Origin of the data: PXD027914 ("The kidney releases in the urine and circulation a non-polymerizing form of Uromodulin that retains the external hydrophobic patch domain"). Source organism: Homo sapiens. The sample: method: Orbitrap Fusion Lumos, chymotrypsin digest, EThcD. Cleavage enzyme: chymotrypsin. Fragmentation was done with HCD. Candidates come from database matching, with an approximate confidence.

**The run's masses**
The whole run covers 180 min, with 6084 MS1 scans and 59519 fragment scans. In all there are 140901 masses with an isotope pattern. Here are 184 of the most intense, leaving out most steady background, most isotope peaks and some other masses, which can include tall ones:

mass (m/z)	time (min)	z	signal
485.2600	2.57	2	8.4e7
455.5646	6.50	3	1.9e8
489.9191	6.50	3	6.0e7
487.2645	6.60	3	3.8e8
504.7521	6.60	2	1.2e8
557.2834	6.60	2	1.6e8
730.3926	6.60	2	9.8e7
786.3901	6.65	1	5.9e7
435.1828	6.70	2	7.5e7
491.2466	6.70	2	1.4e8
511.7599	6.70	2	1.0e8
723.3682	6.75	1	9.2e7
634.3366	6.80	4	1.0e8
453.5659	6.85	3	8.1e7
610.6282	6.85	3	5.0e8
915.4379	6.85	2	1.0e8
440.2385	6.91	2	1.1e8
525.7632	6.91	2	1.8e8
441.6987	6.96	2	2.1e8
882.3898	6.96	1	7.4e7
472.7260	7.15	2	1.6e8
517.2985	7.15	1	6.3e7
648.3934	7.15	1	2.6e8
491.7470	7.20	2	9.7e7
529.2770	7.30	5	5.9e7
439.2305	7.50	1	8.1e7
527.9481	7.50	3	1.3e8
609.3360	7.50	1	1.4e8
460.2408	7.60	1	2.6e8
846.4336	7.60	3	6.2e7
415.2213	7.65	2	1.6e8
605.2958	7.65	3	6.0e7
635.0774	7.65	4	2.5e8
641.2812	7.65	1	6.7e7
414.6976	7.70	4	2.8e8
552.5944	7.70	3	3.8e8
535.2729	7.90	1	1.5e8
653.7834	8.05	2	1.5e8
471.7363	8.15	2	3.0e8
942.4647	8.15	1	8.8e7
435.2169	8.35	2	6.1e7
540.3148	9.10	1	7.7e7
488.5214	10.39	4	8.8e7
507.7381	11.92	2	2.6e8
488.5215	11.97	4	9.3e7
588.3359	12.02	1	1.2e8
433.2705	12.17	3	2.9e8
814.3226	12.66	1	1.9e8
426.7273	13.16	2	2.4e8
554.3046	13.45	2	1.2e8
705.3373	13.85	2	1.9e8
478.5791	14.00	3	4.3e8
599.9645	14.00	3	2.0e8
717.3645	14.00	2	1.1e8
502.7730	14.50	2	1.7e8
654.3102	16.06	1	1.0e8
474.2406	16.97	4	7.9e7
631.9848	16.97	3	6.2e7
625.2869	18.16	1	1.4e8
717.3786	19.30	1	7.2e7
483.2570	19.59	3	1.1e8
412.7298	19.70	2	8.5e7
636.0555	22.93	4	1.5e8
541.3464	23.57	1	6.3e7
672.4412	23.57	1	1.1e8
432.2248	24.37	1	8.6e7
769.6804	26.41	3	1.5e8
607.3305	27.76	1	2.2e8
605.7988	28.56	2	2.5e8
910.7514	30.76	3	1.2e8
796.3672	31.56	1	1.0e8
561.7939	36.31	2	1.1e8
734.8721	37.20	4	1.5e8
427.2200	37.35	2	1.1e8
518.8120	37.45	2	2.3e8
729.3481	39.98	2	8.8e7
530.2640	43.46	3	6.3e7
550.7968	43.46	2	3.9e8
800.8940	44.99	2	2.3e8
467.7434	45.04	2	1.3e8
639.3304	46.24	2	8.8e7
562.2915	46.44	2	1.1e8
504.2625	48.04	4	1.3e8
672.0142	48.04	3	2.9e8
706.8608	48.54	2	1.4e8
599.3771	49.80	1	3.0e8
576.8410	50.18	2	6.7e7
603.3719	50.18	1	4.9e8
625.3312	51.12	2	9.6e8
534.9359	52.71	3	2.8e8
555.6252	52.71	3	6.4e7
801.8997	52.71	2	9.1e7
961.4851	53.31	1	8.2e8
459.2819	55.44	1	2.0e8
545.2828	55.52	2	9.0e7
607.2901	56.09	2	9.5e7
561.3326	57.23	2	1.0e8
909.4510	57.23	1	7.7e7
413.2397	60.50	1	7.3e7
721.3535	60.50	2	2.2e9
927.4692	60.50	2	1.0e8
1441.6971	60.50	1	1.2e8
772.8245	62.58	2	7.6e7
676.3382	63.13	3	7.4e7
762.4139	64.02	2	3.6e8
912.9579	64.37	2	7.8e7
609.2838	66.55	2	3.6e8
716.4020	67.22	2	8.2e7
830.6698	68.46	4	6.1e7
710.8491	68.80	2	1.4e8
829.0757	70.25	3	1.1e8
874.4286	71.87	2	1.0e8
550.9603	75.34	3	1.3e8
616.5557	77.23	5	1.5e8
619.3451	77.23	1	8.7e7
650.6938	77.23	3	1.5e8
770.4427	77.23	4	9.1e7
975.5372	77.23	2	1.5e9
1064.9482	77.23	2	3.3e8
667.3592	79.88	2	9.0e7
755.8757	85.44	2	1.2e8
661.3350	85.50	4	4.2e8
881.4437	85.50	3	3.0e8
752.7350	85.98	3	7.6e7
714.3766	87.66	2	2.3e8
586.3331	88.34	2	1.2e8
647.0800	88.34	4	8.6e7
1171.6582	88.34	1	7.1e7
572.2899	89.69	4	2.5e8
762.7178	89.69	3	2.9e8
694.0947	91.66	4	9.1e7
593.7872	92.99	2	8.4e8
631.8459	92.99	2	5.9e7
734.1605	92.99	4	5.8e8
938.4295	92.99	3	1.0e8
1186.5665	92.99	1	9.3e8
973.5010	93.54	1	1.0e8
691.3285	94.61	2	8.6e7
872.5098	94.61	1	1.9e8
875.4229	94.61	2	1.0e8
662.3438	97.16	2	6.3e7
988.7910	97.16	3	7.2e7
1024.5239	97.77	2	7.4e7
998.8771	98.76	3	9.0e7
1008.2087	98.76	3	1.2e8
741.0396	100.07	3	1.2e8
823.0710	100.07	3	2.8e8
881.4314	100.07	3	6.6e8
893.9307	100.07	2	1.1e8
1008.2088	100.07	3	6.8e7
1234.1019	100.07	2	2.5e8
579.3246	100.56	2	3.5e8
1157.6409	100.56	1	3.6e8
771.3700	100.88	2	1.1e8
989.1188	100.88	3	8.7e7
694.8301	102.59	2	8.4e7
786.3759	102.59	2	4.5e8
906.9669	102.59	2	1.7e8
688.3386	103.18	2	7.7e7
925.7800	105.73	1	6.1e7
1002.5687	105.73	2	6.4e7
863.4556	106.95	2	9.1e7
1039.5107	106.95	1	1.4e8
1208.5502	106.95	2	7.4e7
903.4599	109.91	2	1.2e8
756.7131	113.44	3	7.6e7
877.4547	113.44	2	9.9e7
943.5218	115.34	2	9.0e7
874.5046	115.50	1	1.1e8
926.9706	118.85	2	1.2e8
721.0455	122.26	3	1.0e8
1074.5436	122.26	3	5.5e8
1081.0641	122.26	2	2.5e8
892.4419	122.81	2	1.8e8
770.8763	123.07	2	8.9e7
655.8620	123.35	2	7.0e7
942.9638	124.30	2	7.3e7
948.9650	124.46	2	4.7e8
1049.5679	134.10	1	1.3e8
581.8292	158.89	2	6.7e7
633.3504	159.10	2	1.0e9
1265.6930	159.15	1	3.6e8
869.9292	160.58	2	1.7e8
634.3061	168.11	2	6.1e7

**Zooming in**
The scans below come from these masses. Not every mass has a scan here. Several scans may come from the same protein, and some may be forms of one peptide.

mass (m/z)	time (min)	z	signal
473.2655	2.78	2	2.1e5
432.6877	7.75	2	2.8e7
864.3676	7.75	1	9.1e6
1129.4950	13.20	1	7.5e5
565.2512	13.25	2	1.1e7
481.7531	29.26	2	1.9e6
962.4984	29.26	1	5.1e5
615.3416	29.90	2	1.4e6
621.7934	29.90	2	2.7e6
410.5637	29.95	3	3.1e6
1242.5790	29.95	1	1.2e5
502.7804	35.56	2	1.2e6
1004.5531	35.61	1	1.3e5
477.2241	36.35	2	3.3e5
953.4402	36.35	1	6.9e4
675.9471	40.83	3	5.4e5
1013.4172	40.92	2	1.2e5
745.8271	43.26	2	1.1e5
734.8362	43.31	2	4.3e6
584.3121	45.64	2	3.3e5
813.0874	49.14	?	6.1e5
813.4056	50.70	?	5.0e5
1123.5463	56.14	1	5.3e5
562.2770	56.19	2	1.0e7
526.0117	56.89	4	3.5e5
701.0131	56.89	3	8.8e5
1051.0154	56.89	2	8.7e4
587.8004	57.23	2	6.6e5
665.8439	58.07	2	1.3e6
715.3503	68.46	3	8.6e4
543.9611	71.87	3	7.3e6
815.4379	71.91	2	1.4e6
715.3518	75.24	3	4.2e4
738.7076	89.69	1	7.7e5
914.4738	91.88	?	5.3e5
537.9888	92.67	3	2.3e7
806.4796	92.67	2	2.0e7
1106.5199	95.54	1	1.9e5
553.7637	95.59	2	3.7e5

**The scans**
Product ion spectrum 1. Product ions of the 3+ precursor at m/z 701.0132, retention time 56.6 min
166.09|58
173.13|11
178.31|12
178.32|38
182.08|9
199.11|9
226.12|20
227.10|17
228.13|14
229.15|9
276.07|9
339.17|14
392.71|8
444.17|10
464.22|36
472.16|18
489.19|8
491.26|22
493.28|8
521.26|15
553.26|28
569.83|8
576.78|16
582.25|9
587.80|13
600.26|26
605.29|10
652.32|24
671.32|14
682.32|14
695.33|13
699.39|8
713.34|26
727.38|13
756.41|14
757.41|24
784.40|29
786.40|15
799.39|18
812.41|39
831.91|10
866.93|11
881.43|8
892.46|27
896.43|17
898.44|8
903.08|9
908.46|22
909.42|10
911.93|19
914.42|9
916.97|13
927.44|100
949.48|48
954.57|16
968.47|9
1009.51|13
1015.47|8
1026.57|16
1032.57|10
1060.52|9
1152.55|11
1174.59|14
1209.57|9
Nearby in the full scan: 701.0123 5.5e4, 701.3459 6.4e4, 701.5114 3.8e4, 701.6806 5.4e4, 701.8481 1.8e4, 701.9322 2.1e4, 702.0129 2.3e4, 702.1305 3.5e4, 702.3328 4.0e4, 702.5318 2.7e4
Peak annotations:
m/z 166.09: y1 +F
m/z 682.32: y5
m/z 892.46: y7 +PL
m/z 949.48: y8 +G
m/z 1174.59: y10 +PQ
m/z 587.80: y10^2
m/z 472.16: b4
m/z 600.26: b5 +K
m/z 713.34: b6 +L
m/z 812.41: b7 +V
m/z 927.44: b8 +D
m/z 464.22: b8^2
m/z 1152.55: b10 +PQ
m/z 576.78: b10^2
m/z 1209.57: b11 +G
m/z 605.29: b11^2
m/z 831.91: b15^2
m/z 911.93: b16^2 +C[+57.0215]
m/z 968.47: b17^2 +I
m/z 1060.52: y9-NH3
m/z 582.25: b5-H2O
m/z 909.42: b8-H2O
m/z 444.17: a4
m/z 695.33: parent-NH3^3
m/z 226.12: int PQ
m/z 276.07: int DC[+57.0215]
m/z 493.28: int PQGPL
m/z 727.38: int PLKDC[+57.0215]I
Best candidate: SSC[+57.0215]HKLVDPQGPLKDC[+57.0215]IF [99%]
From: IgGFc-binding protein (FCGBP, Q9Y6R7)

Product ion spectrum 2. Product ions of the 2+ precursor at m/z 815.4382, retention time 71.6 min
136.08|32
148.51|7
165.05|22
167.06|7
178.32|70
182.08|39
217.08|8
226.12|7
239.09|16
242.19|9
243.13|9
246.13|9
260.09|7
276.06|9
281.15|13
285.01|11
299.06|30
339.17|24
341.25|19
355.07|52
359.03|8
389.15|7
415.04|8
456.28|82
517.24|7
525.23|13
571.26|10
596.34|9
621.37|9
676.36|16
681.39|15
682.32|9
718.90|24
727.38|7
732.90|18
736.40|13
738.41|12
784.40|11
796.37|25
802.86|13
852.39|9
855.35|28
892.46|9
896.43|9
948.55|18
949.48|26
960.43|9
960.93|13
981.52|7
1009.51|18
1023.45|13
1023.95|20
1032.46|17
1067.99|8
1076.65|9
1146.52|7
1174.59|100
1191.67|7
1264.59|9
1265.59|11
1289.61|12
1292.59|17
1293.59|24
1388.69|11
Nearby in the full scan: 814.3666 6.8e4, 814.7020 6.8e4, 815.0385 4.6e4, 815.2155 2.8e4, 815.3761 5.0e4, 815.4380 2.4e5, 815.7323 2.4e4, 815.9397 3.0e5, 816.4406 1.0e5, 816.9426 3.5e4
Against scan 1, this peptide measures about 471.16 Da lighter. The peaks in common include scan 1's y5, y7, y8 and y10. Shifted by that mass: that scan's b6 to 242.19 (b2 here), b7 to 341.25 (b3 here), b8 to 456.28 (b4 here), b10 to 681.39 (b6 here), b11 to 738.41 (b7 here).
Peak annotations:
m/z 682.32: y5
m/z 892.46: y7 +PL
m/z 949.48: y8 +G
m/z 1174.59: y10 +PQ
m/z 1289.61: y11 +D
m/z 1388.69: y12 +V
m/z 242.19: b2 +KL
m/z 341.25: b3 +V
m/z 456.28: b4 +D
m/z 681.39: b6 +PQ
m/z 738.41: b7 +G
m/z 948.55: b9 +PL
m/z 1076.65: b10 +K
m/z 1191.67: b11 +D
m/z 596.34: b11^2
m/z 676.36: b12^2 +C[+57.0215]
m/z 732.90: b13^2 +I
m/z 389.15: int DC[+57.0215]I
m/z 517.24: int LKDC[+57.0215]
m/z 621.37: int PQGPLK
m/z 727.38: int PLKDC[+57.0215]I
Best candidate: KLVDPQGPLKDC[+57.0215]IF [99%]
From: IgGFc-binding protein (FCGBP, Q9Y6R7)

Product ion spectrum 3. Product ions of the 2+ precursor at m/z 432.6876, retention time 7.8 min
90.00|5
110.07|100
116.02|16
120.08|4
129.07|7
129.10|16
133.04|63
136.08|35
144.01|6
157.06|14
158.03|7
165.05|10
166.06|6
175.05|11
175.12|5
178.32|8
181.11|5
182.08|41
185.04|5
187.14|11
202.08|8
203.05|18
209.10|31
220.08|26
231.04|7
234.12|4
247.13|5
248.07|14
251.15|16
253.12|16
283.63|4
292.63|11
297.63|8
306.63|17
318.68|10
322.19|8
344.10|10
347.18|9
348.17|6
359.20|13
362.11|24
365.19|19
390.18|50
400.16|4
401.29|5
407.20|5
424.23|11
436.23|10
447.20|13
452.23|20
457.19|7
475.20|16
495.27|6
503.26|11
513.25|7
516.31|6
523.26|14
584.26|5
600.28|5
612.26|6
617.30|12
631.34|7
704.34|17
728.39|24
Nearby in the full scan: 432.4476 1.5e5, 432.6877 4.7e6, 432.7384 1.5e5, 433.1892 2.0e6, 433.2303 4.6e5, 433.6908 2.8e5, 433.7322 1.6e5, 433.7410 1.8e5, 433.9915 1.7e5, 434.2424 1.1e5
Peak annotations:
m/z 182.08: y1 +Y
m/z 253.12: y2 +A
m/z 390.18: y3 +H
m/z 503.26: y4 +I
m/z 617.30: y5 +N
m/z 704.34: y6 +S
m/z 248.07: b2 +C[+57.0215]S
m/z 362.11: b3 +N
m/z 475.20: b4 +I
m/z 612.26: b5 +H
m/z 306.63: b5^2
m/z 600.28: y5-NH3
m/z 344.10: b3-H2O
m/z 457.19: b4-H2O
m/z 297.63: b5-H2O^2
m/z 133.04: a1
m/z 220.08: a2
m/z 447.20: a4
m/z 584.26: a5
m/z 181.11: int HA-CO
m/z 202.08: int SN
m/z 209.10: int HA
m/z 251.15: int IH
m/z 322.19: int IHA
m/z 365.19: int NIH
m/z 436.23: int NIHA
m/z 452.23: int SNIH
m/z 110.07: imm. H
m/z 136.08: imm. Y
Best candidate: C[+57.0215]SNIHAY [99%]
From: IgGFc-binding protein (FCGBP, Q9Y6R7)

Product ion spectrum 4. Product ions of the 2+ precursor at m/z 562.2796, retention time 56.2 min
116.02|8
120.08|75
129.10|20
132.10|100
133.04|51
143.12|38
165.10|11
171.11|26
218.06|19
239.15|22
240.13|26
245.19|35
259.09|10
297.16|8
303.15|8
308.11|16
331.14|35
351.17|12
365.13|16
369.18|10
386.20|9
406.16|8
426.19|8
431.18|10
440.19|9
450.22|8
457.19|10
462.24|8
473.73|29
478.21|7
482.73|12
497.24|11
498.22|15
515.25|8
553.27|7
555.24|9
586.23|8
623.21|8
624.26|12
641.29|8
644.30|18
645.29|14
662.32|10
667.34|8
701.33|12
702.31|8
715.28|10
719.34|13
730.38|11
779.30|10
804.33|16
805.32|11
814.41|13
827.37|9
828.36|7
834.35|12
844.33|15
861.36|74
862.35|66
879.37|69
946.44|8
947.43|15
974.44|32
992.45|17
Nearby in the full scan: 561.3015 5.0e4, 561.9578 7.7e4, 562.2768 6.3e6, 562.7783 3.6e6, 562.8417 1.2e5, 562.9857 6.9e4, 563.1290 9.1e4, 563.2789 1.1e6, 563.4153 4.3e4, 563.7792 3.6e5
Peak annotations:
m/z 132.10: y1 +L
m/z 245.19: y2 +L
m/z 462.24: y4 +C[+57.0215]G
m/z 386.20: b3 +QKE
m/z 515.25: b4 +E
m/z 662.32: b5 +F
m/z 879.37: b7 +C[+57.0215]G
m/z 440.19: b7^2
m/z 992.45: b8 +L
m/z 239.15: b2-H2O
m/z 240.13: b2-NH3
m/z 369.18: b3-NH3
m/z 497.24: b4-H2O
m/z 498.22: b4-NH3
m/z 644.30: b5-H2O
m/z 645.29: b5-NH3
m/z 804.33: b6-H2O
m/z 805.32: b6-NH3
m/z 861.36: b7-H2O
m/z 862.35: b7-NH3
m/z 431.18: b7-H2O^2
m/z 974.44: b8-H2O
m/z 553.27: parent-H2O^2
m/z 143.12: int GL-CO
m/z 171.11: int GL
m/z 218.06: int C[+57.0215]G
m/z 259.09: int EE
m/z 308.11: int FC[+57.0215]
m/z 331.14: int C[+57.0215]GL
m/z 365.13: int FC[+57.0215]G
m/z 406.16: int EEF
m/z 478.21: int FC[+57.0215]GL
m/z 120.08: imm. F
m/z 133.04: imm. C(cam)
Best candidate: QKEEFC[+57.0215]GLL [98%]
From: IgGFc-binding protein (FCGBP, Q9Y6R7)

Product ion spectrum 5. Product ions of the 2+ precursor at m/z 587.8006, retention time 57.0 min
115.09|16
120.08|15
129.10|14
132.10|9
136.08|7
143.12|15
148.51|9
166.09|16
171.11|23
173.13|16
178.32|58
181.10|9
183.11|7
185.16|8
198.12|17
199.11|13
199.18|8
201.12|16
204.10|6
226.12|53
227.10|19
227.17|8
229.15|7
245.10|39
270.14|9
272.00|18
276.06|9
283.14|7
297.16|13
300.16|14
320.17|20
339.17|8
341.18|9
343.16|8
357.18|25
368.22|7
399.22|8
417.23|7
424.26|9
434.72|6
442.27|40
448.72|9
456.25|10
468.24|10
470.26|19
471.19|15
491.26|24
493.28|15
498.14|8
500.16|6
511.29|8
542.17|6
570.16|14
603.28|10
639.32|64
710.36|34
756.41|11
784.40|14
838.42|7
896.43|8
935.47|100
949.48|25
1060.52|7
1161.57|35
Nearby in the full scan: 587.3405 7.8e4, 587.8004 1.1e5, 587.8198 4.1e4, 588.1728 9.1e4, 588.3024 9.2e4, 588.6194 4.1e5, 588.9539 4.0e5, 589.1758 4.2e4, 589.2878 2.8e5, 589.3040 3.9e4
Compared with scan 2, this peptide measures about 455.28 Da lighter. The peaks in common include scan 2's y8. Moved by the same mass, divided by the ion's charge: scan 2's b6 to 226.12 (b2 here), b7 to 283.14 (b3 here), b9 to 493.28 (b5 here), b12^2 to 448.72 (b8^2 here).
Peak annotations:
m/z 166.09: y1 +F
m/z 949.48: y8
m/z 226.12: b2 +PQ
m/z 283.14: b3 +G
m/z 493.28: b5 +PL
m/z 896.43: b8 +KDC[+57.0215]
m/z 448.72: b8^2
m/z 1060.52: y9-NH3
m/z 198.12: a2
m/z 120.08: imm. F
Best candidate: PQGPLKDC[+57.0215]IF [99%]
From: IgGFc-binding protein (FCGBP, Q9Y6R7)

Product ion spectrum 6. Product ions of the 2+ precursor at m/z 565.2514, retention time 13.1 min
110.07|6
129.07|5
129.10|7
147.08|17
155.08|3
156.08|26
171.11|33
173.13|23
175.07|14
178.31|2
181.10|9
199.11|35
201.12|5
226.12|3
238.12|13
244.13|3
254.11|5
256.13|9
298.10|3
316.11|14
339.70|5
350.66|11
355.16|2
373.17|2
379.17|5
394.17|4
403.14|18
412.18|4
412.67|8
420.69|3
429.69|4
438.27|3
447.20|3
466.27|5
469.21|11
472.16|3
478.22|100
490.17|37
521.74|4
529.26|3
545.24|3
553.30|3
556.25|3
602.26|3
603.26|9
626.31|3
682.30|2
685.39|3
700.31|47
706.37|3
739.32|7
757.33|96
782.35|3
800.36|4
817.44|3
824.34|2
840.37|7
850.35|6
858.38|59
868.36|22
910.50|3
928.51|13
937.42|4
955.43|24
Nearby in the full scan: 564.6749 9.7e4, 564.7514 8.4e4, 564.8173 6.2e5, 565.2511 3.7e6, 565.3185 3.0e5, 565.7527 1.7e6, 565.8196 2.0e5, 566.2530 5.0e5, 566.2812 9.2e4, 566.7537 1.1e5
Peak annotations:
m/z 156.08: y1 +H
m/z 316.11: y2 +C[+57.0215]
m/z 403.14: y3 +S
m/z 490.17: y4 +S
m/z 603.26: y5 +L
m/z 700.31: y6 +P
m/z 350.66: y6^2
m/z 757.33: y7 +G
m/z 379.17: y7^2
m/z 858.38: y8 +T
m/z 429.69: y8^2
m/z 955.43: y9 +P
m/z 478.22: y9^2
m/z 521.74: y10^2 +S
m/z 175.07: b2 +SS
m/z 373.17: b4 +PT
m/z 298.10: y2-H2O
m/z 472.16: y4-H2O
m/z 682.30: y6-H2O
m/z 739.32: y7-H2O
m/z 840.37: y8-H2O
m/z 420.69: y8-H2O^2
m/z 937.42: y9-H2O
m/z 469.21: y9-H2O^2
m/z 254.11: b3-H2O
m/z 355.16: b4-H2O
m/z 412.18: b5-H2O
m/z 147.08: a2
m/z 244.13: a3
m/z 556.25: parent-H2O^2
m/z 155.08: int GP
m/z 171.11: int PT-CO
m/z 173.13: int LS-CO
m/z 181.10: int PT-H2O
m/z 199.11: int PT
m/z 201.12: int LS
m/z 238.12: int PTG-H2O
m/z 256.13: int PTG
m/z 466.27: int PTGPL
m/z 545.24: int PLSSC[+57.0215]
m/z 553.30: int PTGPLS
m/z 110.07: imm. H
Best candidate: SSPTGPLSSC[+57.0215]H [99%]
From: IgGFc-binding protein (FCGBP, Q9Y6R7)

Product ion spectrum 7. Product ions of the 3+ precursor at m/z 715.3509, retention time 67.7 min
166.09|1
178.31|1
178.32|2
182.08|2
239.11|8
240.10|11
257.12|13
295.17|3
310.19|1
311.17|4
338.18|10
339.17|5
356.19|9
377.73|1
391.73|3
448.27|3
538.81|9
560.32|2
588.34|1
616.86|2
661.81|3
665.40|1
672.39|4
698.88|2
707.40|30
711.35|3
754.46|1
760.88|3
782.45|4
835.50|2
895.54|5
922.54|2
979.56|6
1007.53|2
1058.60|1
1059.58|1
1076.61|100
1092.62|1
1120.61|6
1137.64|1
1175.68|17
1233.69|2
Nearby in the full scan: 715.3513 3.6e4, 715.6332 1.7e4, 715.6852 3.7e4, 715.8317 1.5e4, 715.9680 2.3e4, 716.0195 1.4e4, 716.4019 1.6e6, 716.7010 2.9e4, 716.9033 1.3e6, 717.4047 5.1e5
Peak annotations:
m/z 166.09: y1 +F
m/z 661.81: b13^2
m/z 711.35: b14^2 +V
m/z 760.88: b15^2 +V
Best candidate: ANGQIRASQHGSDVVIETDF [90%]
From: IgGFc-binding protein (FCGBP, Q9Y6R7)

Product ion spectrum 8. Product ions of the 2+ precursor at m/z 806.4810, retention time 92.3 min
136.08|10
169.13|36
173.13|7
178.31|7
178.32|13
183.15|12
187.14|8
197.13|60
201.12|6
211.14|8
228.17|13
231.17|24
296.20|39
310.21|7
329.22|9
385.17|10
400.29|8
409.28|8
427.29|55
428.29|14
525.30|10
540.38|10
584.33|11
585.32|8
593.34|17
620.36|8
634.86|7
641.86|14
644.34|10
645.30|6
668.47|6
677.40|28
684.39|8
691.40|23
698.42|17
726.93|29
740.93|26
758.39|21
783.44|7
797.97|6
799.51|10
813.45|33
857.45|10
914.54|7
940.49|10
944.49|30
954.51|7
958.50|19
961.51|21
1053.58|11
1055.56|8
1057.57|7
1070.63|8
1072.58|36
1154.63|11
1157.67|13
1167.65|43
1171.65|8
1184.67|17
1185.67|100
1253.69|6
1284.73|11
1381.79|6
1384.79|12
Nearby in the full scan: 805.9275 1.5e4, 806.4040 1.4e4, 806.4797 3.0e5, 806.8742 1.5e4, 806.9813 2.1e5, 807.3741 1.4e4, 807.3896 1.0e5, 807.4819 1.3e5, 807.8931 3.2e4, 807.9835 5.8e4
Peak annotations:
m/z 231.17: y2 +VL
m/z 427.29: y4 +PV
m/z 540.38: y5 +L
m/z 668.47: y6 +K
m/z 799.51: y7 +M
m/z 914.54: y8 +D
m/z 1070.63: y10 +GV
m/z 1184.67: y11 +N
m/z 1384.79: y13 +TV
m/z 228.17: b2 +KV
m/z 329.22: b3 +T
m/z 428.29: b4 +V
m/z 698.42: b7 +NGV
m/z 813.45: b8 +D
m/z 944.49: b9 +M
m/z 1072.58: b10 +K
m/z 1185.67: b11 +L
m/z 593.34: b11^2
m/z 641.86: b12^2 +P
m/z 1381.79: b13 +V
m/z 691.40: b13^2
m/z 740.93: b14^2 +V
m/z 409.28: y4-H2O
m/z 684.39: y13-NH3^2
m/z 211.14: b2-NH3
m/z 525.30: b5-NH3
m/z 1055.56: b10-NH3
m/z 1167.65: b11-H2O
m/z 584.33: b11-H2O^2
m/z 400.29: a4
m/z 1157.67: a11
m/z 797.97: parent-NH3^2
m/z 169.13: int PV-CO
m/z 173.13: int VT-CO
m/z 197.13: int PV
m/z 201.12: int VT
m/z 296.20: int PVV
m/z 310.21: int LPV
Best candidate: KVTVNGVDMKLPVVL [99%]
From: IgGFc-binding protein (FCGBP, Q9Y6R7)

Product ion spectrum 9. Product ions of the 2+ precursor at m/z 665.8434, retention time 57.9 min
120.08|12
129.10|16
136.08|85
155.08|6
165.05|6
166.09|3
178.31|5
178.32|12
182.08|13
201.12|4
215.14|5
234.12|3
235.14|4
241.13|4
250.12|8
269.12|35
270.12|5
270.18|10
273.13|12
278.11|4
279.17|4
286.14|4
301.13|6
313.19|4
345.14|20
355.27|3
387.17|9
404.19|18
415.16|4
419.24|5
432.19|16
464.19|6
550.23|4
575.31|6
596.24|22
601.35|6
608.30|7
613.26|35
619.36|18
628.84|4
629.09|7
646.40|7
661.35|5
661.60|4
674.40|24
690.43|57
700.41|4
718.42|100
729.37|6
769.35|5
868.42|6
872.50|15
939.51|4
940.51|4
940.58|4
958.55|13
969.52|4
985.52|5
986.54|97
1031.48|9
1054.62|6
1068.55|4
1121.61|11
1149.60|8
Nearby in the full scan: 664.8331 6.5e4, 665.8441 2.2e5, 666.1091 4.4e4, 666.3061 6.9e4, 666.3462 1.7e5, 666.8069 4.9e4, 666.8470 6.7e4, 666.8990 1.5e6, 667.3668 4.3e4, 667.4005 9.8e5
Peak annotations:
m/z 182.08: y1 +Y
m/z 345.14: y2 +Y
m/z 613.26: y5 +PGN
m/z 1068.55: y9
m/z 419.24: b3 +YVR
m/z 619.36: b5 +VT
m/z 718.42: b6 +V
m/z 872.50: b8 +PG
m/z 986.54: b9 +N
m/z 1149.60: b10 +Y
m/z 575.31: b10^2
m/z 596.24: y5-NH3
m/z 601.35: b5-H2O
m/z 700.41: b6-H2O
m/z 969.52: b9-NH3
m/z 235.14: a2
m/z 690.43: a6
m/z 958.55: a9
m/z 1121.61: a10
m/z 155.08: int PG
m/z 201.12: int VT
m/z 250.12: int NY-CO
m/z 269.12: int PGN
m/z 278.11: int NY
m/z 432.19: int PGNY
m/z 136.08: imm. Y
Best candidate: YVRVTVPGNYY [99%]
From: IgGFc-binding protein (FCGBP, Q9Y6R7)

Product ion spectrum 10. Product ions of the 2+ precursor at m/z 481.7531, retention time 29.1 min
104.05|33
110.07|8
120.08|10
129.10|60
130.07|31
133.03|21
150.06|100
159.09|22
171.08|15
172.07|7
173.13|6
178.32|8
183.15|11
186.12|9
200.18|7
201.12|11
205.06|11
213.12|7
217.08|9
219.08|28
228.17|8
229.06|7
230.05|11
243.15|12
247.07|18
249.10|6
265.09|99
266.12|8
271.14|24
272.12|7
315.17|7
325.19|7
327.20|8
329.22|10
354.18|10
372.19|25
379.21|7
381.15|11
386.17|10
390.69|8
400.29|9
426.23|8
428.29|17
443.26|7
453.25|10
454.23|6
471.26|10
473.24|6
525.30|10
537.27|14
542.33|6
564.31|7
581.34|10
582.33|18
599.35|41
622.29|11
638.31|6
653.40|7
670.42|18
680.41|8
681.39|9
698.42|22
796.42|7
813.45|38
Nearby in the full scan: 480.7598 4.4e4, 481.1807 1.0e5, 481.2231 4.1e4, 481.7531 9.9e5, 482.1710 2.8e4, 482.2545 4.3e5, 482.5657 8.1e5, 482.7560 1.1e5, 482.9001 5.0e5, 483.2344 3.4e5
Compared with scan 8, this peptide measures about 649.46 Da lighter. Shared peaks include that scan's b2, b3, b4, b7 and b8. Shifted by that mass: that scan's y7 to 150.06 (y1 here), y8 to 265.09 (y2 here).
Peak annotations:
m/z 150.06: y1 +M
m/z 265.09: y2 +D
m/z 228.17: b2 +KV
m/z 329.22: b3 +T
m/z 428.29: b4 +V
m/z 542.33: b5 +N
m/z 599.35: b6 +G
m/z 698.42: b7 +V
m/z 813.45: b8 +D
m/z 247.07: y2-H2O
m/z 525.30: b5-NH3
m/z 581.34: b6-H2O
m/z 582.33: b6-NH3
m/z 680.41: b7-H2O
m/z 681.39: b7-NH3
m/z 796.42: b8-NH3
m/z 200.18: a2
m/z 400.29: a4
m/z 670.42: a7
m/z 473.24: parent-NH3^2
m/z 172.07: int NG
m/z 173.13: int VT-CO
m/z 201.12: int VT
m/z 271.14: int VNG
m/z 272.12: int GVD
m/z 315.17: int TVN
m/z 372.19: int TVNG
m/z 386.17: int NGVD
m/z 104.05: imm. M
Best candidate: KVTVNGVDM [99%]
From: IgGFc-binding protein (FCGBP, Q9Y6R7)

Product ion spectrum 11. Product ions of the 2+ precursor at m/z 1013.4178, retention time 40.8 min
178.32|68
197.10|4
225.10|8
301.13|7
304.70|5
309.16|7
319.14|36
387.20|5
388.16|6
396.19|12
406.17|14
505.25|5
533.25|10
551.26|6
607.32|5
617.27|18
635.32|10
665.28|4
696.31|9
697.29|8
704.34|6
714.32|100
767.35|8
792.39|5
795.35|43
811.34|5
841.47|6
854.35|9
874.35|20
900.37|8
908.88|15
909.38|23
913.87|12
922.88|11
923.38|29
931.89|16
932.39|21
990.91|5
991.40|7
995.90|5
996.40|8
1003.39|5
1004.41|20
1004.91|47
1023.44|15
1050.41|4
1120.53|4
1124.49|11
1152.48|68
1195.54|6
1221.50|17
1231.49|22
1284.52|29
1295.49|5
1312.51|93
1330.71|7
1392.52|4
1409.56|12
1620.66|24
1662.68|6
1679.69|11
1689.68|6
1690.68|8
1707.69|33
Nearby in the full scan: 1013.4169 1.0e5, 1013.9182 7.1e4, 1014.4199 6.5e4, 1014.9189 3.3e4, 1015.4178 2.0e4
Peak annotations:
m/z 319.14: y2 +HY
m/z 406.17: y3 +S
m/z 617.27: y5 +PN
m/z 714.32: y6 +P
m/z 874.35: y7 +C[+57.0215]
m/z 1003.39: y8 +E
m/z 1231.49: y10 +PM
m/z 387.20: b3 +RTE
m/z 635.32: b5 +TF
m/z 795.35: b6 +C[+57.0215]
m/z 1023.44: b8 +PM
m/z 1152.48: b9 +E
m/z 1312.51: b10 +C[+57.0215]
m/z 1409.56: b11 +P
m/z 1620.66: b13 +PN
m/z 1707.69: b14 +S
m/z 854.35: b14^2
m/z 922.88: b15^2 +H
m/z 301.13: y2-H2O
m/z 388.16: y3-H2O
m/z 696.31: y6-H2O
m/z 697.29: y6-NH3
m/z 1295.49: b10-NH3
m/z 1689.68: b14-H2O
m/z 1690.68: b14-NH3
m/z 913.87: b15-H2O^2
m/z 607.32: a5
m/z 767.35: a6
m/z 1124.49: a9
m/z 1284.52: a10
m/z 1679.69: a14
m/z 1004.41: parent-H2O^2
m/z 1004.91: parent-NH3^2
m/z 197.10: int SH-CO
m/z 225.10: int SH
m/z 309.16: int PPN
m/z 396.19: int PPNS
m/z 533.25: int PPNSH
Best candidate: RTETFC[+57.0215]PMEC[+57.0215]PPNSHY [99%]
From: IgGFc-binding protein (FCGBP, Q9Y6R7)

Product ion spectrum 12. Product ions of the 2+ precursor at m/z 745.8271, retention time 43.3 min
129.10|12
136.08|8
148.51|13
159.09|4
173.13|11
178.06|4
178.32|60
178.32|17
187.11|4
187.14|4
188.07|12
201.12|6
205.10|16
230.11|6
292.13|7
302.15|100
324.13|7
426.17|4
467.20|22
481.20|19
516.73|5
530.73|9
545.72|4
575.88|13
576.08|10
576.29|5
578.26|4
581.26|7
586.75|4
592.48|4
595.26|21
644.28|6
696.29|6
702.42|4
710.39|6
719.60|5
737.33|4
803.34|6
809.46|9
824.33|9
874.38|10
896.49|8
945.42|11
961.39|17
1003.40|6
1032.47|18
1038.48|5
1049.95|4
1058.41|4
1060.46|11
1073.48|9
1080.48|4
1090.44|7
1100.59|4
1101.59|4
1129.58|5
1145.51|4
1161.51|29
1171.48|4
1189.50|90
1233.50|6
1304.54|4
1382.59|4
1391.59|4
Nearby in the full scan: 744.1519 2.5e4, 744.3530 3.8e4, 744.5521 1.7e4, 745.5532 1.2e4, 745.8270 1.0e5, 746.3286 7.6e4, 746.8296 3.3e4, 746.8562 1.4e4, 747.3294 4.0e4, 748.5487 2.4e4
Peak annotations: nothing assigned
Best candidate: no reliable match

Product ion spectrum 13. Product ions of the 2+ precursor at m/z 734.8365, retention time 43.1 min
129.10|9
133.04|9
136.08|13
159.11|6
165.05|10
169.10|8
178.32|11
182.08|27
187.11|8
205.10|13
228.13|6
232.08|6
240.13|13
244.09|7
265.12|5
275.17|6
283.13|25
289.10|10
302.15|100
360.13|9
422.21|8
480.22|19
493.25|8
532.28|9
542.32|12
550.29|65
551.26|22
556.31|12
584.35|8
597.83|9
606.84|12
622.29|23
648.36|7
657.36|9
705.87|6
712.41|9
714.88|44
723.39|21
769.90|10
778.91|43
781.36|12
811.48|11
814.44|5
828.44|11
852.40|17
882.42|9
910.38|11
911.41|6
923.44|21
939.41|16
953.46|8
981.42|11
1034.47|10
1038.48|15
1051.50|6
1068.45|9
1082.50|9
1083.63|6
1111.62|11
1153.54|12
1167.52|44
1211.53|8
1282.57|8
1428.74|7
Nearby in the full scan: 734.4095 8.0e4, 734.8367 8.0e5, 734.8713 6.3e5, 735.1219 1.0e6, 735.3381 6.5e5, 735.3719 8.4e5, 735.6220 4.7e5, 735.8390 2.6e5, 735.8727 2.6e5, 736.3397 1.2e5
Peak annotations:
m/z 205.10: y1 +W
m/z 302.15: y2 +P
m/z 781.36: y7
m/z 852.40: y8 +A
m/z 923.44: y9 +A
m/z 1051.50: y10 +Q
m/z 1211.53: y11 +C[+57.0215]
m/z 1282.57: y12 +A
m/z 187.11: b2 +VS
m/z 939.41: b10
m/z 1038.48: b11 +V
m/z 1167.52: b12 +E
m/z 1034.47: y10-NH3
m/z 169.10: b2-H2O
m/z 240.13: b3-H2O
m/z 159.11: a2
m/z 911.41: a10
m/z 360.13: int AC[+57.0215]Q
m/z 133.04: imm. C(cam)
Best candidate: VSAC[+57.0215]QAAGGHVEPW [99%]
From: IgGFc-binding protein (FCGBP, Q9Y6R7)
Apparently also in the isolation window: LREGKQVGSGVTTDQVQAEAKESGPTTY (4+), giving y1 182.08, y2 283.13, b5 584.35, b6 712.41, b7 811.48, y8 882.42, y9 953.46, y10 1082.50, b11 1111.62, y11 1153.54, b14 1428.74

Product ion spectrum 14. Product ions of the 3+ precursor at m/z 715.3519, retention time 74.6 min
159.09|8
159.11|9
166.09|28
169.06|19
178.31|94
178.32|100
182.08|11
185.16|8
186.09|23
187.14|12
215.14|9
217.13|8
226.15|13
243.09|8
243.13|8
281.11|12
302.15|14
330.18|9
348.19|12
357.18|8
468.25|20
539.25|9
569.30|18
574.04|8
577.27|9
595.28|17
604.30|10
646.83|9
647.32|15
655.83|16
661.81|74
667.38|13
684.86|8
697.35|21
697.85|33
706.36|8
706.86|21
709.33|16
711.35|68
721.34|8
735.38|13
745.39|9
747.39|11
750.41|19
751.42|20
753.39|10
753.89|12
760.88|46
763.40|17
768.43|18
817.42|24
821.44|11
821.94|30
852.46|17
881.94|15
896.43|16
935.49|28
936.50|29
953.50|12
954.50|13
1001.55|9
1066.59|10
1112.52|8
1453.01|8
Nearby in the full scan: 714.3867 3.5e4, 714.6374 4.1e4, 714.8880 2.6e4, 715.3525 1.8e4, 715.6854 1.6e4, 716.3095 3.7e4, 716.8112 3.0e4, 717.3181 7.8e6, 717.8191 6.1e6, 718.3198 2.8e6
The same precursor as scan 7, but 7 min later. Shared peaks include scan 7's b13^2, b14^2, b15^2 and y1.
Peak annotations:
m/z 166.09: y1 +F
m/z 281.11: y2 +D
m/z 186.09: b2 +AN
m/z 604.30: b12^2
m/z 661.81: b13^2 +D
m/z 711.35: b14^2 +V
m/z 760.88: b15^2 +V
m/z 817.42: b16^2 +I
m/z 881.94: b17^2 +E
m/z 169.06: b2-NH3
Best candidate: ANGQIRASQHGSDVVIETDF [90%]
From: IgGFc-binding protein (FCGBP, Q9Y6R7)

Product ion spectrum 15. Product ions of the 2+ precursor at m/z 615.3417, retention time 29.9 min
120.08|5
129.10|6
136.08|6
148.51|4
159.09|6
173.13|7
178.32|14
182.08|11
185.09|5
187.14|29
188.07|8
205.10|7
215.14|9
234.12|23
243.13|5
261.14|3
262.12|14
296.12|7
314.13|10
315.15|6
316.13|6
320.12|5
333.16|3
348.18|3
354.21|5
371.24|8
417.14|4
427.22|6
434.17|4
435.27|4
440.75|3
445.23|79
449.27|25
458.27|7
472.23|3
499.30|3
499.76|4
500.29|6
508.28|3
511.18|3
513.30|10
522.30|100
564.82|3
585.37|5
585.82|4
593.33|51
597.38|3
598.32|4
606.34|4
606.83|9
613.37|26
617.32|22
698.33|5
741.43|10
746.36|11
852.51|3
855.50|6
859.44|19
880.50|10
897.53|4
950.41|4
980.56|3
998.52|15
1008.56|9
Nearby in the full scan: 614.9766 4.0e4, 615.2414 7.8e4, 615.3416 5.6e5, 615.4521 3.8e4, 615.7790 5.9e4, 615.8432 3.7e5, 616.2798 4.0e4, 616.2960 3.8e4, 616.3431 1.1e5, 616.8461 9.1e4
Peak annotations:
m/z 205.10: y1 +W
m/z 333.16: y2 +Q
m/z 617.32: y4 +QR
m/z 746.36: y5 +E
m/z 859.44: y6 +L
m/z 508.28: y7^2 +R
m/z 564.82: y8^2 +L
m/z 215.14: b2 +TL
m/z 371.24: b3 +R
m/z 613.37: b5 +LE
m/z 741.43: b6 +Q
m/z 897.53: b7 +R
m/z 449.27: b7^2
m/z 513.30: b8^2 +Q
m/z 315.15: y2-H2O
m/z 316.13: y2-NH3
m/z 472.23: y3-NH3
m/z 998.52: y7-NH3
m/z 499.76: y7-NH3^2
m/z 354.21: b3-NH3
m/z 880.50: b7-NH3
m/z 440.75: b7-NH3^2
m/z 1008.56: b8-NH3
m/z 187.14: a2
m/z 585.37: a5
m/z 606.34: parent-H2O^2
m/z 606.83: parent-NH3^2
m/z 159.09: imm. W
Best candidate: TLRLEQRQW [99%]
From: IgGFc-binding protein (FCGBP, Q9Y6R7)

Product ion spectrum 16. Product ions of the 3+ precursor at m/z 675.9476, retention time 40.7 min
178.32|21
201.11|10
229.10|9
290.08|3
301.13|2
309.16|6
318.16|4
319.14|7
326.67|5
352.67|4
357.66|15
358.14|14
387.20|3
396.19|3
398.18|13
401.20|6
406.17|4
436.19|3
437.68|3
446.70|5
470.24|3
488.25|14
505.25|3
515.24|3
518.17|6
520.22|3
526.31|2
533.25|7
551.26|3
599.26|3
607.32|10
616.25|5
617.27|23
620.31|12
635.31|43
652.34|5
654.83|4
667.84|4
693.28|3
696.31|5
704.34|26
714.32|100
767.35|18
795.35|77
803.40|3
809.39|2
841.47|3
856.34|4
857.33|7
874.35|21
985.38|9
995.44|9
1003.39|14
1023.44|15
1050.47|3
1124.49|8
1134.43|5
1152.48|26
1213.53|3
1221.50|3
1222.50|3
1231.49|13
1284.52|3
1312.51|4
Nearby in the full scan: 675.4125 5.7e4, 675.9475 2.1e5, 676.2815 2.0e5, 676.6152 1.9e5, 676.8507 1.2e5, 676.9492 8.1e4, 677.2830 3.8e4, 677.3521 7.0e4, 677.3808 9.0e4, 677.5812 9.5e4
The same neutral mass as scan 11, in a different charge state and at about the same time. Recurring here: that scan's b10, y2, y3, y5, y6, y7, y8 and y10.
Peak annotations:
m/z 319.14: y2 +HY
m/z 406.17: y3 +S
m/z 520.22: y4 +N
m/z 617.27: y5 +P
m/z 714.32: y6 +P
m/z 357.66: y6^2
m/z 874.35: y7 +C[+57.0215]
m/z 437.68: y7^2
m/z 1003.39: y8 +E
m/z 1134.43: y9 +M
m/z 1231.49: y10 +P
m/z 616.25: y10^2
m/z 387.20: b3 +RTE
m/z 488.25: b4 +T
m/z 635.31: b5 +F
m/z 318.16: b5^2
m/z 795.35: b6 +C[+57.0215]
m/z 398.18: b6^2
m/z 446.70: b7^2 +P
m/z 1023.44: b8 +M
m/z 1152.48: b9 +E
m/z 1312.51: b10 +C[+57.0215]
m/z 301.13: y2-H2O
m/z 599.26: y5-H2O
m/z 696.31: y6-H2O
m/z 856.34: y7-H2O
m/z 857.33: y7-NH3
m/z 985.38: y8-H2O
m/z 470.24: b4-H2O
m/z 309.16: b5-H2O^2
m/z 607.32: a5
m/z 767.35: a6
m/z 995.44: a8
m/z 1124.49: a9
m/z 1284.52: a10
m/z 201.11: int PM-CO
m/z 229.10: int PM
m/z 290.08: int EC[+57.0215]
m/z 358.14: int PME
m/z 396.19: int PPNS
m/z 436.19: int PNSH
m/z 518.17: int C[+57.0215]PME
m/z 533.25: int PPNSH
Best candidate: RTETFC[+57.0215]PMEC[+57.0215]PPNSHY [99%]
From: IgGFc-binding protein (FCGBP, Q9Y6R7)

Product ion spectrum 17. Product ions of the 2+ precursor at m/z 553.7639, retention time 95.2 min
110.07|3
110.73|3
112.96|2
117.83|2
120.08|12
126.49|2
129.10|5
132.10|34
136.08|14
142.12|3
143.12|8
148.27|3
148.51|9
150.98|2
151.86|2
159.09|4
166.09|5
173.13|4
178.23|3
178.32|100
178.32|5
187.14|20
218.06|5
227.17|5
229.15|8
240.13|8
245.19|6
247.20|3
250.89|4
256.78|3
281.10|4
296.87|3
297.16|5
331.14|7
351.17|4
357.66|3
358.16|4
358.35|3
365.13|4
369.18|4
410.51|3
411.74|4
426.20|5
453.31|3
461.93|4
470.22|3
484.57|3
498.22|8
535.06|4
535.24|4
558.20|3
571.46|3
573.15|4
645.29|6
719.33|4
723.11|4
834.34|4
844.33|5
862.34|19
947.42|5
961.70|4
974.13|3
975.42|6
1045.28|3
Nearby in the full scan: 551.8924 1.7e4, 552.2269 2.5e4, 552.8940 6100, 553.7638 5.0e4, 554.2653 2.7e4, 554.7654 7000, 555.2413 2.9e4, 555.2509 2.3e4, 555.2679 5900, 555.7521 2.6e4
Compared with scan 4, the neutral mass is about 17.03 Da lighter. Recurring here: scan 4's y1 and y2. Moved by the same mass: scan 4's b3 to 369.18, b4 to 498.22, b5 to 645.29, b7 to 862.34, b8 to 975.42.
Peak annotations:
m/z 132.10: y1 +L
m/z 245.19: y2 +L
m/z 240.13: b2 +[-17.0265]-QK
m/z 369.18: b3 +E
m/z 498.22: b4 +E
m/z 645.29: b5 +F
m/z 862.34: b7 +C[+57.0215]G
m/z 975.42: b8 +L
m/z 227.17: y2-H2O
m/z 351.17: b3-H2O
m/z 844.33: b7-H2O
m/z 470.22: a4
m/z 834.34: a7
m/z 947.42: a8
m/z 331.14: int C[+57.0215]GL
m/z 365.13: int FC[+57.0215]G
m/z 120.08: imm. F
Best candidate: [-17.0265]-QKEEFC[+57.0215]GLL [99%]
From: IgGFc-binding protein (FCGBP, Q9Y6R7)

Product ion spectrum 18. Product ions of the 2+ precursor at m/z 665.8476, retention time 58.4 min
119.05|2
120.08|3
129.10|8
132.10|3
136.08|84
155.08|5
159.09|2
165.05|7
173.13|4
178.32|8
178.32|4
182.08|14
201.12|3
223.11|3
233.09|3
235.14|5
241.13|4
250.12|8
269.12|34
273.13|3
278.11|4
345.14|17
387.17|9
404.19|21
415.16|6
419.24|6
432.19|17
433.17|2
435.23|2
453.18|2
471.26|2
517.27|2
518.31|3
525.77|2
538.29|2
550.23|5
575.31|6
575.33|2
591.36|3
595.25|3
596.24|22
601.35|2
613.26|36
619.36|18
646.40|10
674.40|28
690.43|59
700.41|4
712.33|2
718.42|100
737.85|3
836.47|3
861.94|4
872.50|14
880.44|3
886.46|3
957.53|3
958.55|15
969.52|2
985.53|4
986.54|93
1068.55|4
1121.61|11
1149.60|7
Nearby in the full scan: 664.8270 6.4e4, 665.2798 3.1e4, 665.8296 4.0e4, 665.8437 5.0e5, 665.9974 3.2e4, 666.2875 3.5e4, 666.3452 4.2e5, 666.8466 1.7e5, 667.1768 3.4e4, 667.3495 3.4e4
The same precursor as scan 9 and at about the same time. Recurring here: that scan's b8, b9, b10, b10^2, y1, y2, y5 and y9.
Peak annotations:
m/z 182.08: y1 +Y
m/z 345.14: y2 +Y
m/z 613.26: y5 +PGN
m/z 712.33: y6 +V
m/z 1068.55: y9 +RVT
m/z 419.24: b3 +YVR
m/z 518.31: b4 +V
m/z 619.36: b5 +T
m/z 718.42: b6 +V
m/z 872.50: b8 +PG
m/z 986.54: b9 +N
m/z 1149.60: b10 +Y
m/z 575.31: b10^2
m/z 596.24: y5-NH3
m/z 525.77: y9-H2O^2
m/z 601.35: b5-H2O
m/z 700.41: b6-H2O
m/z 969.52: b9-NH3
m/z 235.14: a2
m/z 591.36: a5
m/z 690.43: a6
m/z 958.55: a9
m/z 1121.61: a10
m/z 155.08: int PG
m/z 173.13: int VT-CO
m/z 201.12: int VT
m/z 250.12: int NY-CO
m/z 269.12: int PGN
m/z 278.11: int NY
m/z 432.19: int PGNY
m/z 136.08: imm. Y
Best candidate: YVRVTVPGNYY [90%]
From: IgGFc-binding protein (FCGBP, Q9Y6R7)

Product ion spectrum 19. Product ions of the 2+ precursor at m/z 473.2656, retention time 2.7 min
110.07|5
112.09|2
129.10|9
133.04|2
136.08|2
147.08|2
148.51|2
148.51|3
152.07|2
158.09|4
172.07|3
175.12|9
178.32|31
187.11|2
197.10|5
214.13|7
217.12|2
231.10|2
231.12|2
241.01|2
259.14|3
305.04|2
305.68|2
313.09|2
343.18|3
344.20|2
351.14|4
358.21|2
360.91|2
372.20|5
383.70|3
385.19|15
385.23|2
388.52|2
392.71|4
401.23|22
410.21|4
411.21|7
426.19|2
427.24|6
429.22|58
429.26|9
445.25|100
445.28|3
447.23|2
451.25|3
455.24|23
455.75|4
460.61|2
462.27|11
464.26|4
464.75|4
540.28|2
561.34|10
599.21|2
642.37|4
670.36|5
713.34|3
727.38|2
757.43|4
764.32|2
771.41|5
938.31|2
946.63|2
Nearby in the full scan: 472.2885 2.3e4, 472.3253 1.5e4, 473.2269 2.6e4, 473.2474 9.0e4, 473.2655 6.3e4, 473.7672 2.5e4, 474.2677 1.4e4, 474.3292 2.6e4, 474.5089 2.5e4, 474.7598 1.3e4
Peak annotations:
m/z 175.12: y1 +R
m/z 462.27: y4 +SVT
m/z 561.34: y5 +V
m/z 172.07: b2 +GN
m/z 385.19: b4 +GR
m/z 670.36: b7 +VSV
m/z 771.41: b8 +T
m/z 158.09: y1-NH3
m/z 259.14: y2-NH3
m/z 358.21: y3-NH3
m/z 757.43: y7-NH3
m/z 642.37: a7
m/z 464.26: parent-H2O^2
m/z 464.75: parent-NH3^2
m/z 112.09: imm. R-NH3
Best candidate: GNGRVSVTR [99%]
From: IgGFc-binding protein (FCGBP, Q9Y6R7)

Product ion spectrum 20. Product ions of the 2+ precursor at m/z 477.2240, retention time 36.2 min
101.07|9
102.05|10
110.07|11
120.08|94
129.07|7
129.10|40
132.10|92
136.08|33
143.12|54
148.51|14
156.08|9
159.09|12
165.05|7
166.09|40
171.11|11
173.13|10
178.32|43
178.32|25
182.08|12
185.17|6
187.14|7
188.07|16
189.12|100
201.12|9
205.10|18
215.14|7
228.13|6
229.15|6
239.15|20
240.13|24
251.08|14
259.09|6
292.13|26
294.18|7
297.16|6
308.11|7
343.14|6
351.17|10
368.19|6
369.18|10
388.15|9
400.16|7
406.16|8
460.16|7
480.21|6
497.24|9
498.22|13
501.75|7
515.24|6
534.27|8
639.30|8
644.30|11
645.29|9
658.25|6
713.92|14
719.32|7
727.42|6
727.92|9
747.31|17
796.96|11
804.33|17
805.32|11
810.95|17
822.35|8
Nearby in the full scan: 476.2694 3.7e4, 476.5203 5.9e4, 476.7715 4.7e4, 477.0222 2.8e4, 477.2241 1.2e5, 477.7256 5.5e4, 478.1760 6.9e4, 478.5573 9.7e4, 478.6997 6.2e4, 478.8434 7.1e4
Relative to scan 4, the neutral mass is about 170.11 Da lighter. Shared peaks include scan 4's b4 and y1. Shifted by that mass: scan 4's b8 to 822.35 (b7 here), y4 to 292.13 (y3 here).
Peak annotations:
m/z 132.10: y1 +L
m/z 189.12: y2 +G
m/z 292.13: y3 +C
m/z 515.24: b4
m/z 822.35: b7 +FCG
m/z 171.11: y2-H2O
m/z 239.15: b2-H2O
m/z 240.13: b2-NH3
m/z 368.19: b3-H2O
m/z 369.18: b3-NH3
m/z 497.24: b4-H2O
m/z 498.22: b4-NH3
m/z 644.30: b5-H2O
m/z 645.29: b5-NH3
m/z 747.31: b6-H2O
m/z 804.33: b7-H2O
m/z 805.32: b7-NH3
m/z 101.07: a1
m/z 251.08: int FC
m/z 259.09: int EE
m/z 308.11: int FCG
m/z 388.15: int EEF-H2O
m/z 406.16: int EEF
m/z 102.05: imm. E
m/z 120.08: imm. F
Best candidate: QKEEFCGL [99%]
From: IgGFc-binding protein (FCGBP, Q9Y6R7)

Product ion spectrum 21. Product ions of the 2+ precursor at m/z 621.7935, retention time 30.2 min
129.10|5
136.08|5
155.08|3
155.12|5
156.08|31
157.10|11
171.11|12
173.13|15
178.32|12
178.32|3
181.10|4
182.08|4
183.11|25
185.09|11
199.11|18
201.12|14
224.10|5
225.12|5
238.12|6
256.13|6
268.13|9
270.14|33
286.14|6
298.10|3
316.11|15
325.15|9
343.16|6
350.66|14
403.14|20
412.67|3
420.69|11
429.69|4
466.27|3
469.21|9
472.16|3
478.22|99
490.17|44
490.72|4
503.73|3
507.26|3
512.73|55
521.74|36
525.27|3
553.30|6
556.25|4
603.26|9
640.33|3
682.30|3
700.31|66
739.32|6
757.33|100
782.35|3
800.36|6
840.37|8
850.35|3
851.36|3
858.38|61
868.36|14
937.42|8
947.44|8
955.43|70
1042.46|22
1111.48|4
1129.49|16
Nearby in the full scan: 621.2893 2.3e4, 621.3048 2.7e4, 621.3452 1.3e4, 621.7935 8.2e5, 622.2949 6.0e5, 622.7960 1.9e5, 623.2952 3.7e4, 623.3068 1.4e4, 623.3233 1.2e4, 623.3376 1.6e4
Compared with scan 6, the neutral mass is about 113.08 Da heavier. The peaks in common include that scan's y6, y6^2, y7, y8, y8^2, y9, y9^2 and y10^2.
Peak annotations:
m/z 156.08: y1 +H
m/z 316.11: y2 +C[+57.0215]
m/z 403.14: y3 +S
m/z 490.17: y4 +S
m/z 603.26: y5 +L
m/z 700.31: y6 +P
m/z 350.66: y6^2
m/z 757.33: y7 +G
m/z 858.38: y8 +T
m/z 429.69: y8^2
m/z 955.43: y9 +P
m/z 478.22: y9^2
m/z 1042.46: y10 +S
m/z 521.74: y10^2
m/z 1129.49: y11 +S
m/z 201.12: b2 +LS
m/z 640.33: b7
m/z 298.10: y2-H2O
m/z 472.16: y4-H2O
m/z 682.30: y6-H2O
m/z 739.32: y7-H2O
m/z 840.37: y8-H2O
m/z 420.69: y8-H2O^2
m/z 937.42: y9-H2O
m/z 469.21: y9-H2O^2
m/z 512.73: y10-H2O^2
m/z 1111.48: y11-H2O
m/z 556.25: y11-H2O^2
m/z 183.11: b2-H2O
m/z 270.14: b3-H2O
m/z 525.27: b6-H2O
m/z 173.13: a2
m/z 155.08: int GP
m/z 157.10: int SP-CO
m/z 171.11: int PT-CO
m/z 181.10: int PT-H2O
m/z 185.09: int SP
m/z 199.11: int PT
m/z 238.12: int PTG-H2O
m/z 256.13: int PTG
m/z 268.13: int SPT-H2O
m/z 286.14: int SPT
m/z 343.16: int SPTG
m/z 466.27: int PTGPL
m/z 553.30: int PTGPLS
Best candidate: LSSPTGPLSSC[+57.0215]H [99%]
From: IgGFc-binding protein (FCGBP, Q9Y6R7)

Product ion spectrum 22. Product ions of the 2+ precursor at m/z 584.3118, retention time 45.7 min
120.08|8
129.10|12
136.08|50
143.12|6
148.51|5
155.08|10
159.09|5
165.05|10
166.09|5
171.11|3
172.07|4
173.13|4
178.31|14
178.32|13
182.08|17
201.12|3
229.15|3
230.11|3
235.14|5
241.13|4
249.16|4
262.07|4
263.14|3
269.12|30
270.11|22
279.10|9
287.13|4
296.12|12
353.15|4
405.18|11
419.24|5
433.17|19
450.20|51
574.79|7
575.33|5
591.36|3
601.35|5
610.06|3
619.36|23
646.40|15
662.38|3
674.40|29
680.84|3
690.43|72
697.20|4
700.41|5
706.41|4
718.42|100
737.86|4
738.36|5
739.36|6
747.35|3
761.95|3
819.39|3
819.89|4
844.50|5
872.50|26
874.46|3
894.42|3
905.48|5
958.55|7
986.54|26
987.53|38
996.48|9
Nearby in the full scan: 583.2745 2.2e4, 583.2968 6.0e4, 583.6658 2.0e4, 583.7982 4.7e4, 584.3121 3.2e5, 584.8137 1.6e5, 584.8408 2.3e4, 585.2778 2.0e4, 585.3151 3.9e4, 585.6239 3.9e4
Compared with scan 9, this peptide measures about 163.06 Da lighter. The peaks in common include that scan's b3, b5, b6, b8, b9 and y1. Moved by the same mass: scan 9's y5 to 450.20 (y4 here), y9 to 905.48 (y8 here).
Peak annotations:
m/z 182.08: y1 +Y
m/z 296.12: y2 +N
m/z 353.15: y3 +G
m/z 450.20: y4 +P
m/z 905.48: y8
m/z 263.14: b2 +YV
m/z 419.24: b3 +R
m/z 619.36: b5 +VT
m/z 718.42: b6 +V
m/z 872.50: b8 +PG
m/z 986.54: b9 +N
m/z 279.10: y2-NH3
m/z 433.17: y4-NH3
m/z 987.53: y9-NH3
m/z 601.35: b5-H2O
m/z 700.41: b6-H2O
m/z 235.14: a2
m/z 591.36: a5
m/z 690.43: a6
m/z 844.50: a8
m/z 958.55: a9
m/z 155.08: int PG
m/z 172.07: int GN
m/z 173.13: int VT-CO
m/z 201.12: int VT
m/z 269.12: int PGN
m/z 136.08: imm. Y
Best candidate: YVRVTVPGNY [99%]
From: IgGFc-binding protein (FCGBP, Q9Y6R7)

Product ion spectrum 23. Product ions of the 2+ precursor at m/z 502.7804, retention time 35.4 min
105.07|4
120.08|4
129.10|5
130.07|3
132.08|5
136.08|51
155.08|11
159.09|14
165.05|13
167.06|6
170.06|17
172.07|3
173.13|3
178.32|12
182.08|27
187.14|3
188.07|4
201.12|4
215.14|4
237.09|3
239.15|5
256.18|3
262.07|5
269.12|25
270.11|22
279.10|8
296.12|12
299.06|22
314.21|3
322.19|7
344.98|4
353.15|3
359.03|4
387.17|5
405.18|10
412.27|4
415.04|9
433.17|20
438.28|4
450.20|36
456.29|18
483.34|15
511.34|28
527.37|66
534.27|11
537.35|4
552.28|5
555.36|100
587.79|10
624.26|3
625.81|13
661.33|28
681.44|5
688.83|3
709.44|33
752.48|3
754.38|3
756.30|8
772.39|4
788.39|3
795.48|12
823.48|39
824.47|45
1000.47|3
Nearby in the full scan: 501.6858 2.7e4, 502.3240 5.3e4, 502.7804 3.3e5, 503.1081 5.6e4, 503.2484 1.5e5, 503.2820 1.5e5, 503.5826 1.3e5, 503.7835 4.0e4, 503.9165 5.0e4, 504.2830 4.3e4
Against scan 22, this peptide measures about 163.06 Da lighter. Recurring here: that scan's y1, y2, y3 and y4. Moved by the same mass: scan 22's b3 to 256.18 (b2 here), b5 to 456.29 (b4 here), b6 to 555.36 (b5 here), b8 to 709.44 (b7 here), b9 to 823.48 (b8 here).
Peak annotations:
m/z 182.08: y1 +Y
m/z 296.12: y2 +N
m/z 353.15: y3 +G
m/z 450.20: y4 +P
m/z 256.18: b2 +VR
m/z 456.29: b4 +VT
m/z 555.36: b5 +V
m/z 709.44: b7 +PG
m/z 823.48: b8 +N
m/z 279.10: y2-NH3
m/z 433.17: y4-NH3
m/z 239.15: b2-NH3
m/z 438.28: b4-H2O
m/z 537.35: b5-H2O
m/z 527.37: a5
m/z 681.44: a7
m/z 795.48: a8
m/z 155.08: int PG
m/z 172.07: int GN
m/z 173.13: int VT-CO
m/z 201.12: int VT
m/z 269.12: int PGN
m/z 136.08: imm. Y
Best candidate: VRVTVPGNY [99%]
From: IgGFc-binding protein (FCGBP, Q9Y6R7)

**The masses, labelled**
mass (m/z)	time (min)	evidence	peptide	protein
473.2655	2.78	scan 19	GNGRVSVTR	FCGBP
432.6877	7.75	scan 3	C[+57.0215]SNIHAY	FCGBP
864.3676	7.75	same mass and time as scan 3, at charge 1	C[+57.0215]SNIHAY	FCGBP
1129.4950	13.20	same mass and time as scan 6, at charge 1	SSPTGPLSSC[+57.0215]H	FCGBP
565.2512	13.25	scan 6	SSPTGPLSSC[+57.0215]H	FCGBP
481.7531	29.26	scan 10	KVTVNGVDM	FCGBP
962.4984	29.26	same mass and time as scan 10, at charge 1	KVTVNGVDM	FCGBP
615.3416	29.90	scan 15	TLRLEQRQW	FCGBP
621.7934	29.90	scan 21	LSSPTGPLSSC[+57.0215]H	FCGBP
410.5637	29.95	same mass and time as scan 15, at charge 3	TLRLEQRQW	FCGBP
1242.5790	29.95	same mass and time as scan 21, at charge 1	LSSPTGPLSSC[+57.0215]H	FCGBP
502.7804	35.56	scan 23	VRVTVPGNY	FCGBP
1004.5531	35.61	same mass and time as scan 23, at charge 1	VRVTVPGNY	FCGBP
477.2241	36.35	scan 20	QKEEFCGL	FCGBP
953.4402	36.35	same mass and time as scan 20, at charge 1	QKEEFCGL	FCGBP
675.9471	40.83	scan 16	RTETFC[+57.0215]PMEC[+57.0215]PPNSHY	FCGBP
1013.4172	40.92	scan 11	RTETFC[+57.0215]PMEC[+57.0215]PPNSHY	FCGBP
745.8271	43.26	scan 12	unknown	-
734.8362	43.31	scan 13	VSAC[+57.0215]QAAGGHVEPW	FCGBP
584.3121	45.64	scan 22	YVRVTVPGNY	FCGBP
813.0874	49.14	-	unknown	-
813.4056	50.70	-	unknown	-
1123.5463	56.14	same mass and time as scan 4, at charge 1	QKEEFC[+57.0215]GLL	FCGBP
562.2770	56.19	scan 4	QKEEFC[+57.0215]GLL	FCGBP
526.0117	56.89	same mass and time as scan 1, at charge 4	SSC[+57.0215]HKLVDPQGPLKDC[+57.0215]IF	FCGBP
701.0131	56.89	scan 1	SSC[+57.0215]HKLVDPQGPLKDC[+57.0215]IF	FCGBP
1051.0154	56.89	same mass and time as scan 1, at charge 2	SSC[+57.0215]HKLVDPQGPLKDC[+57.0215]IF	FCGBP
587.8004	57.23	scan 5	PQGPLKDC[+57.0215]IF	FCGBP
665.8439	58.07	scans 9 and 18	YVRVTVPGNYY	FCGBP
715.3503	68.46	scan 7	ANGQIRASQHGSDVVIETDF	FCGBP
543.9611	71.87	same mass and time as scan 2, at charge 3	KLVDPQGPLKDC[+57.0215]IF	FCGBP
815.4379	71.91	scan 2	KLVDPQGPLKDC[+57.0215]IF	FCGBP
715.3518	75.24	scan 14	ANGQIRASQHGSDVVIETDF	FCGBP
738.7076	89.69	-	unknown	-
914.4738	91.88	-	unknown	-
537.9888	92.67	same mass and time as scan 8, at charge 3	KVTVNGVDMKLPVVL	FCGBP
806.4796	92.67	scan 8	KVTVNGVDMKLPVVL	FCGBP
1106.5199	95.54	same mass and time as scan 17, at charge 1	[-17.0265]-QKEEFC[+57.0215]GLL	FCGBP
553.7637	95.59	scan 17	[-17.0265]-QKEEFC[+57.0215]GLL	FCGBP

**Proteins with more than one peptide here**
- Scans 1, 2, 3, 4, 5, 6, 7, 8, 9, 10, 11, 13, 14, 15, 16, 17, 18, 19, 20, 21, 22 and 23: 18 peptides of IgGFc-binding protein (FCGBP, Q9Y6R7). These scans cover residues 1301-1309, 1319-1362, 1373-1383, 1456-1489 and 1502-1538 of its 5405 residues.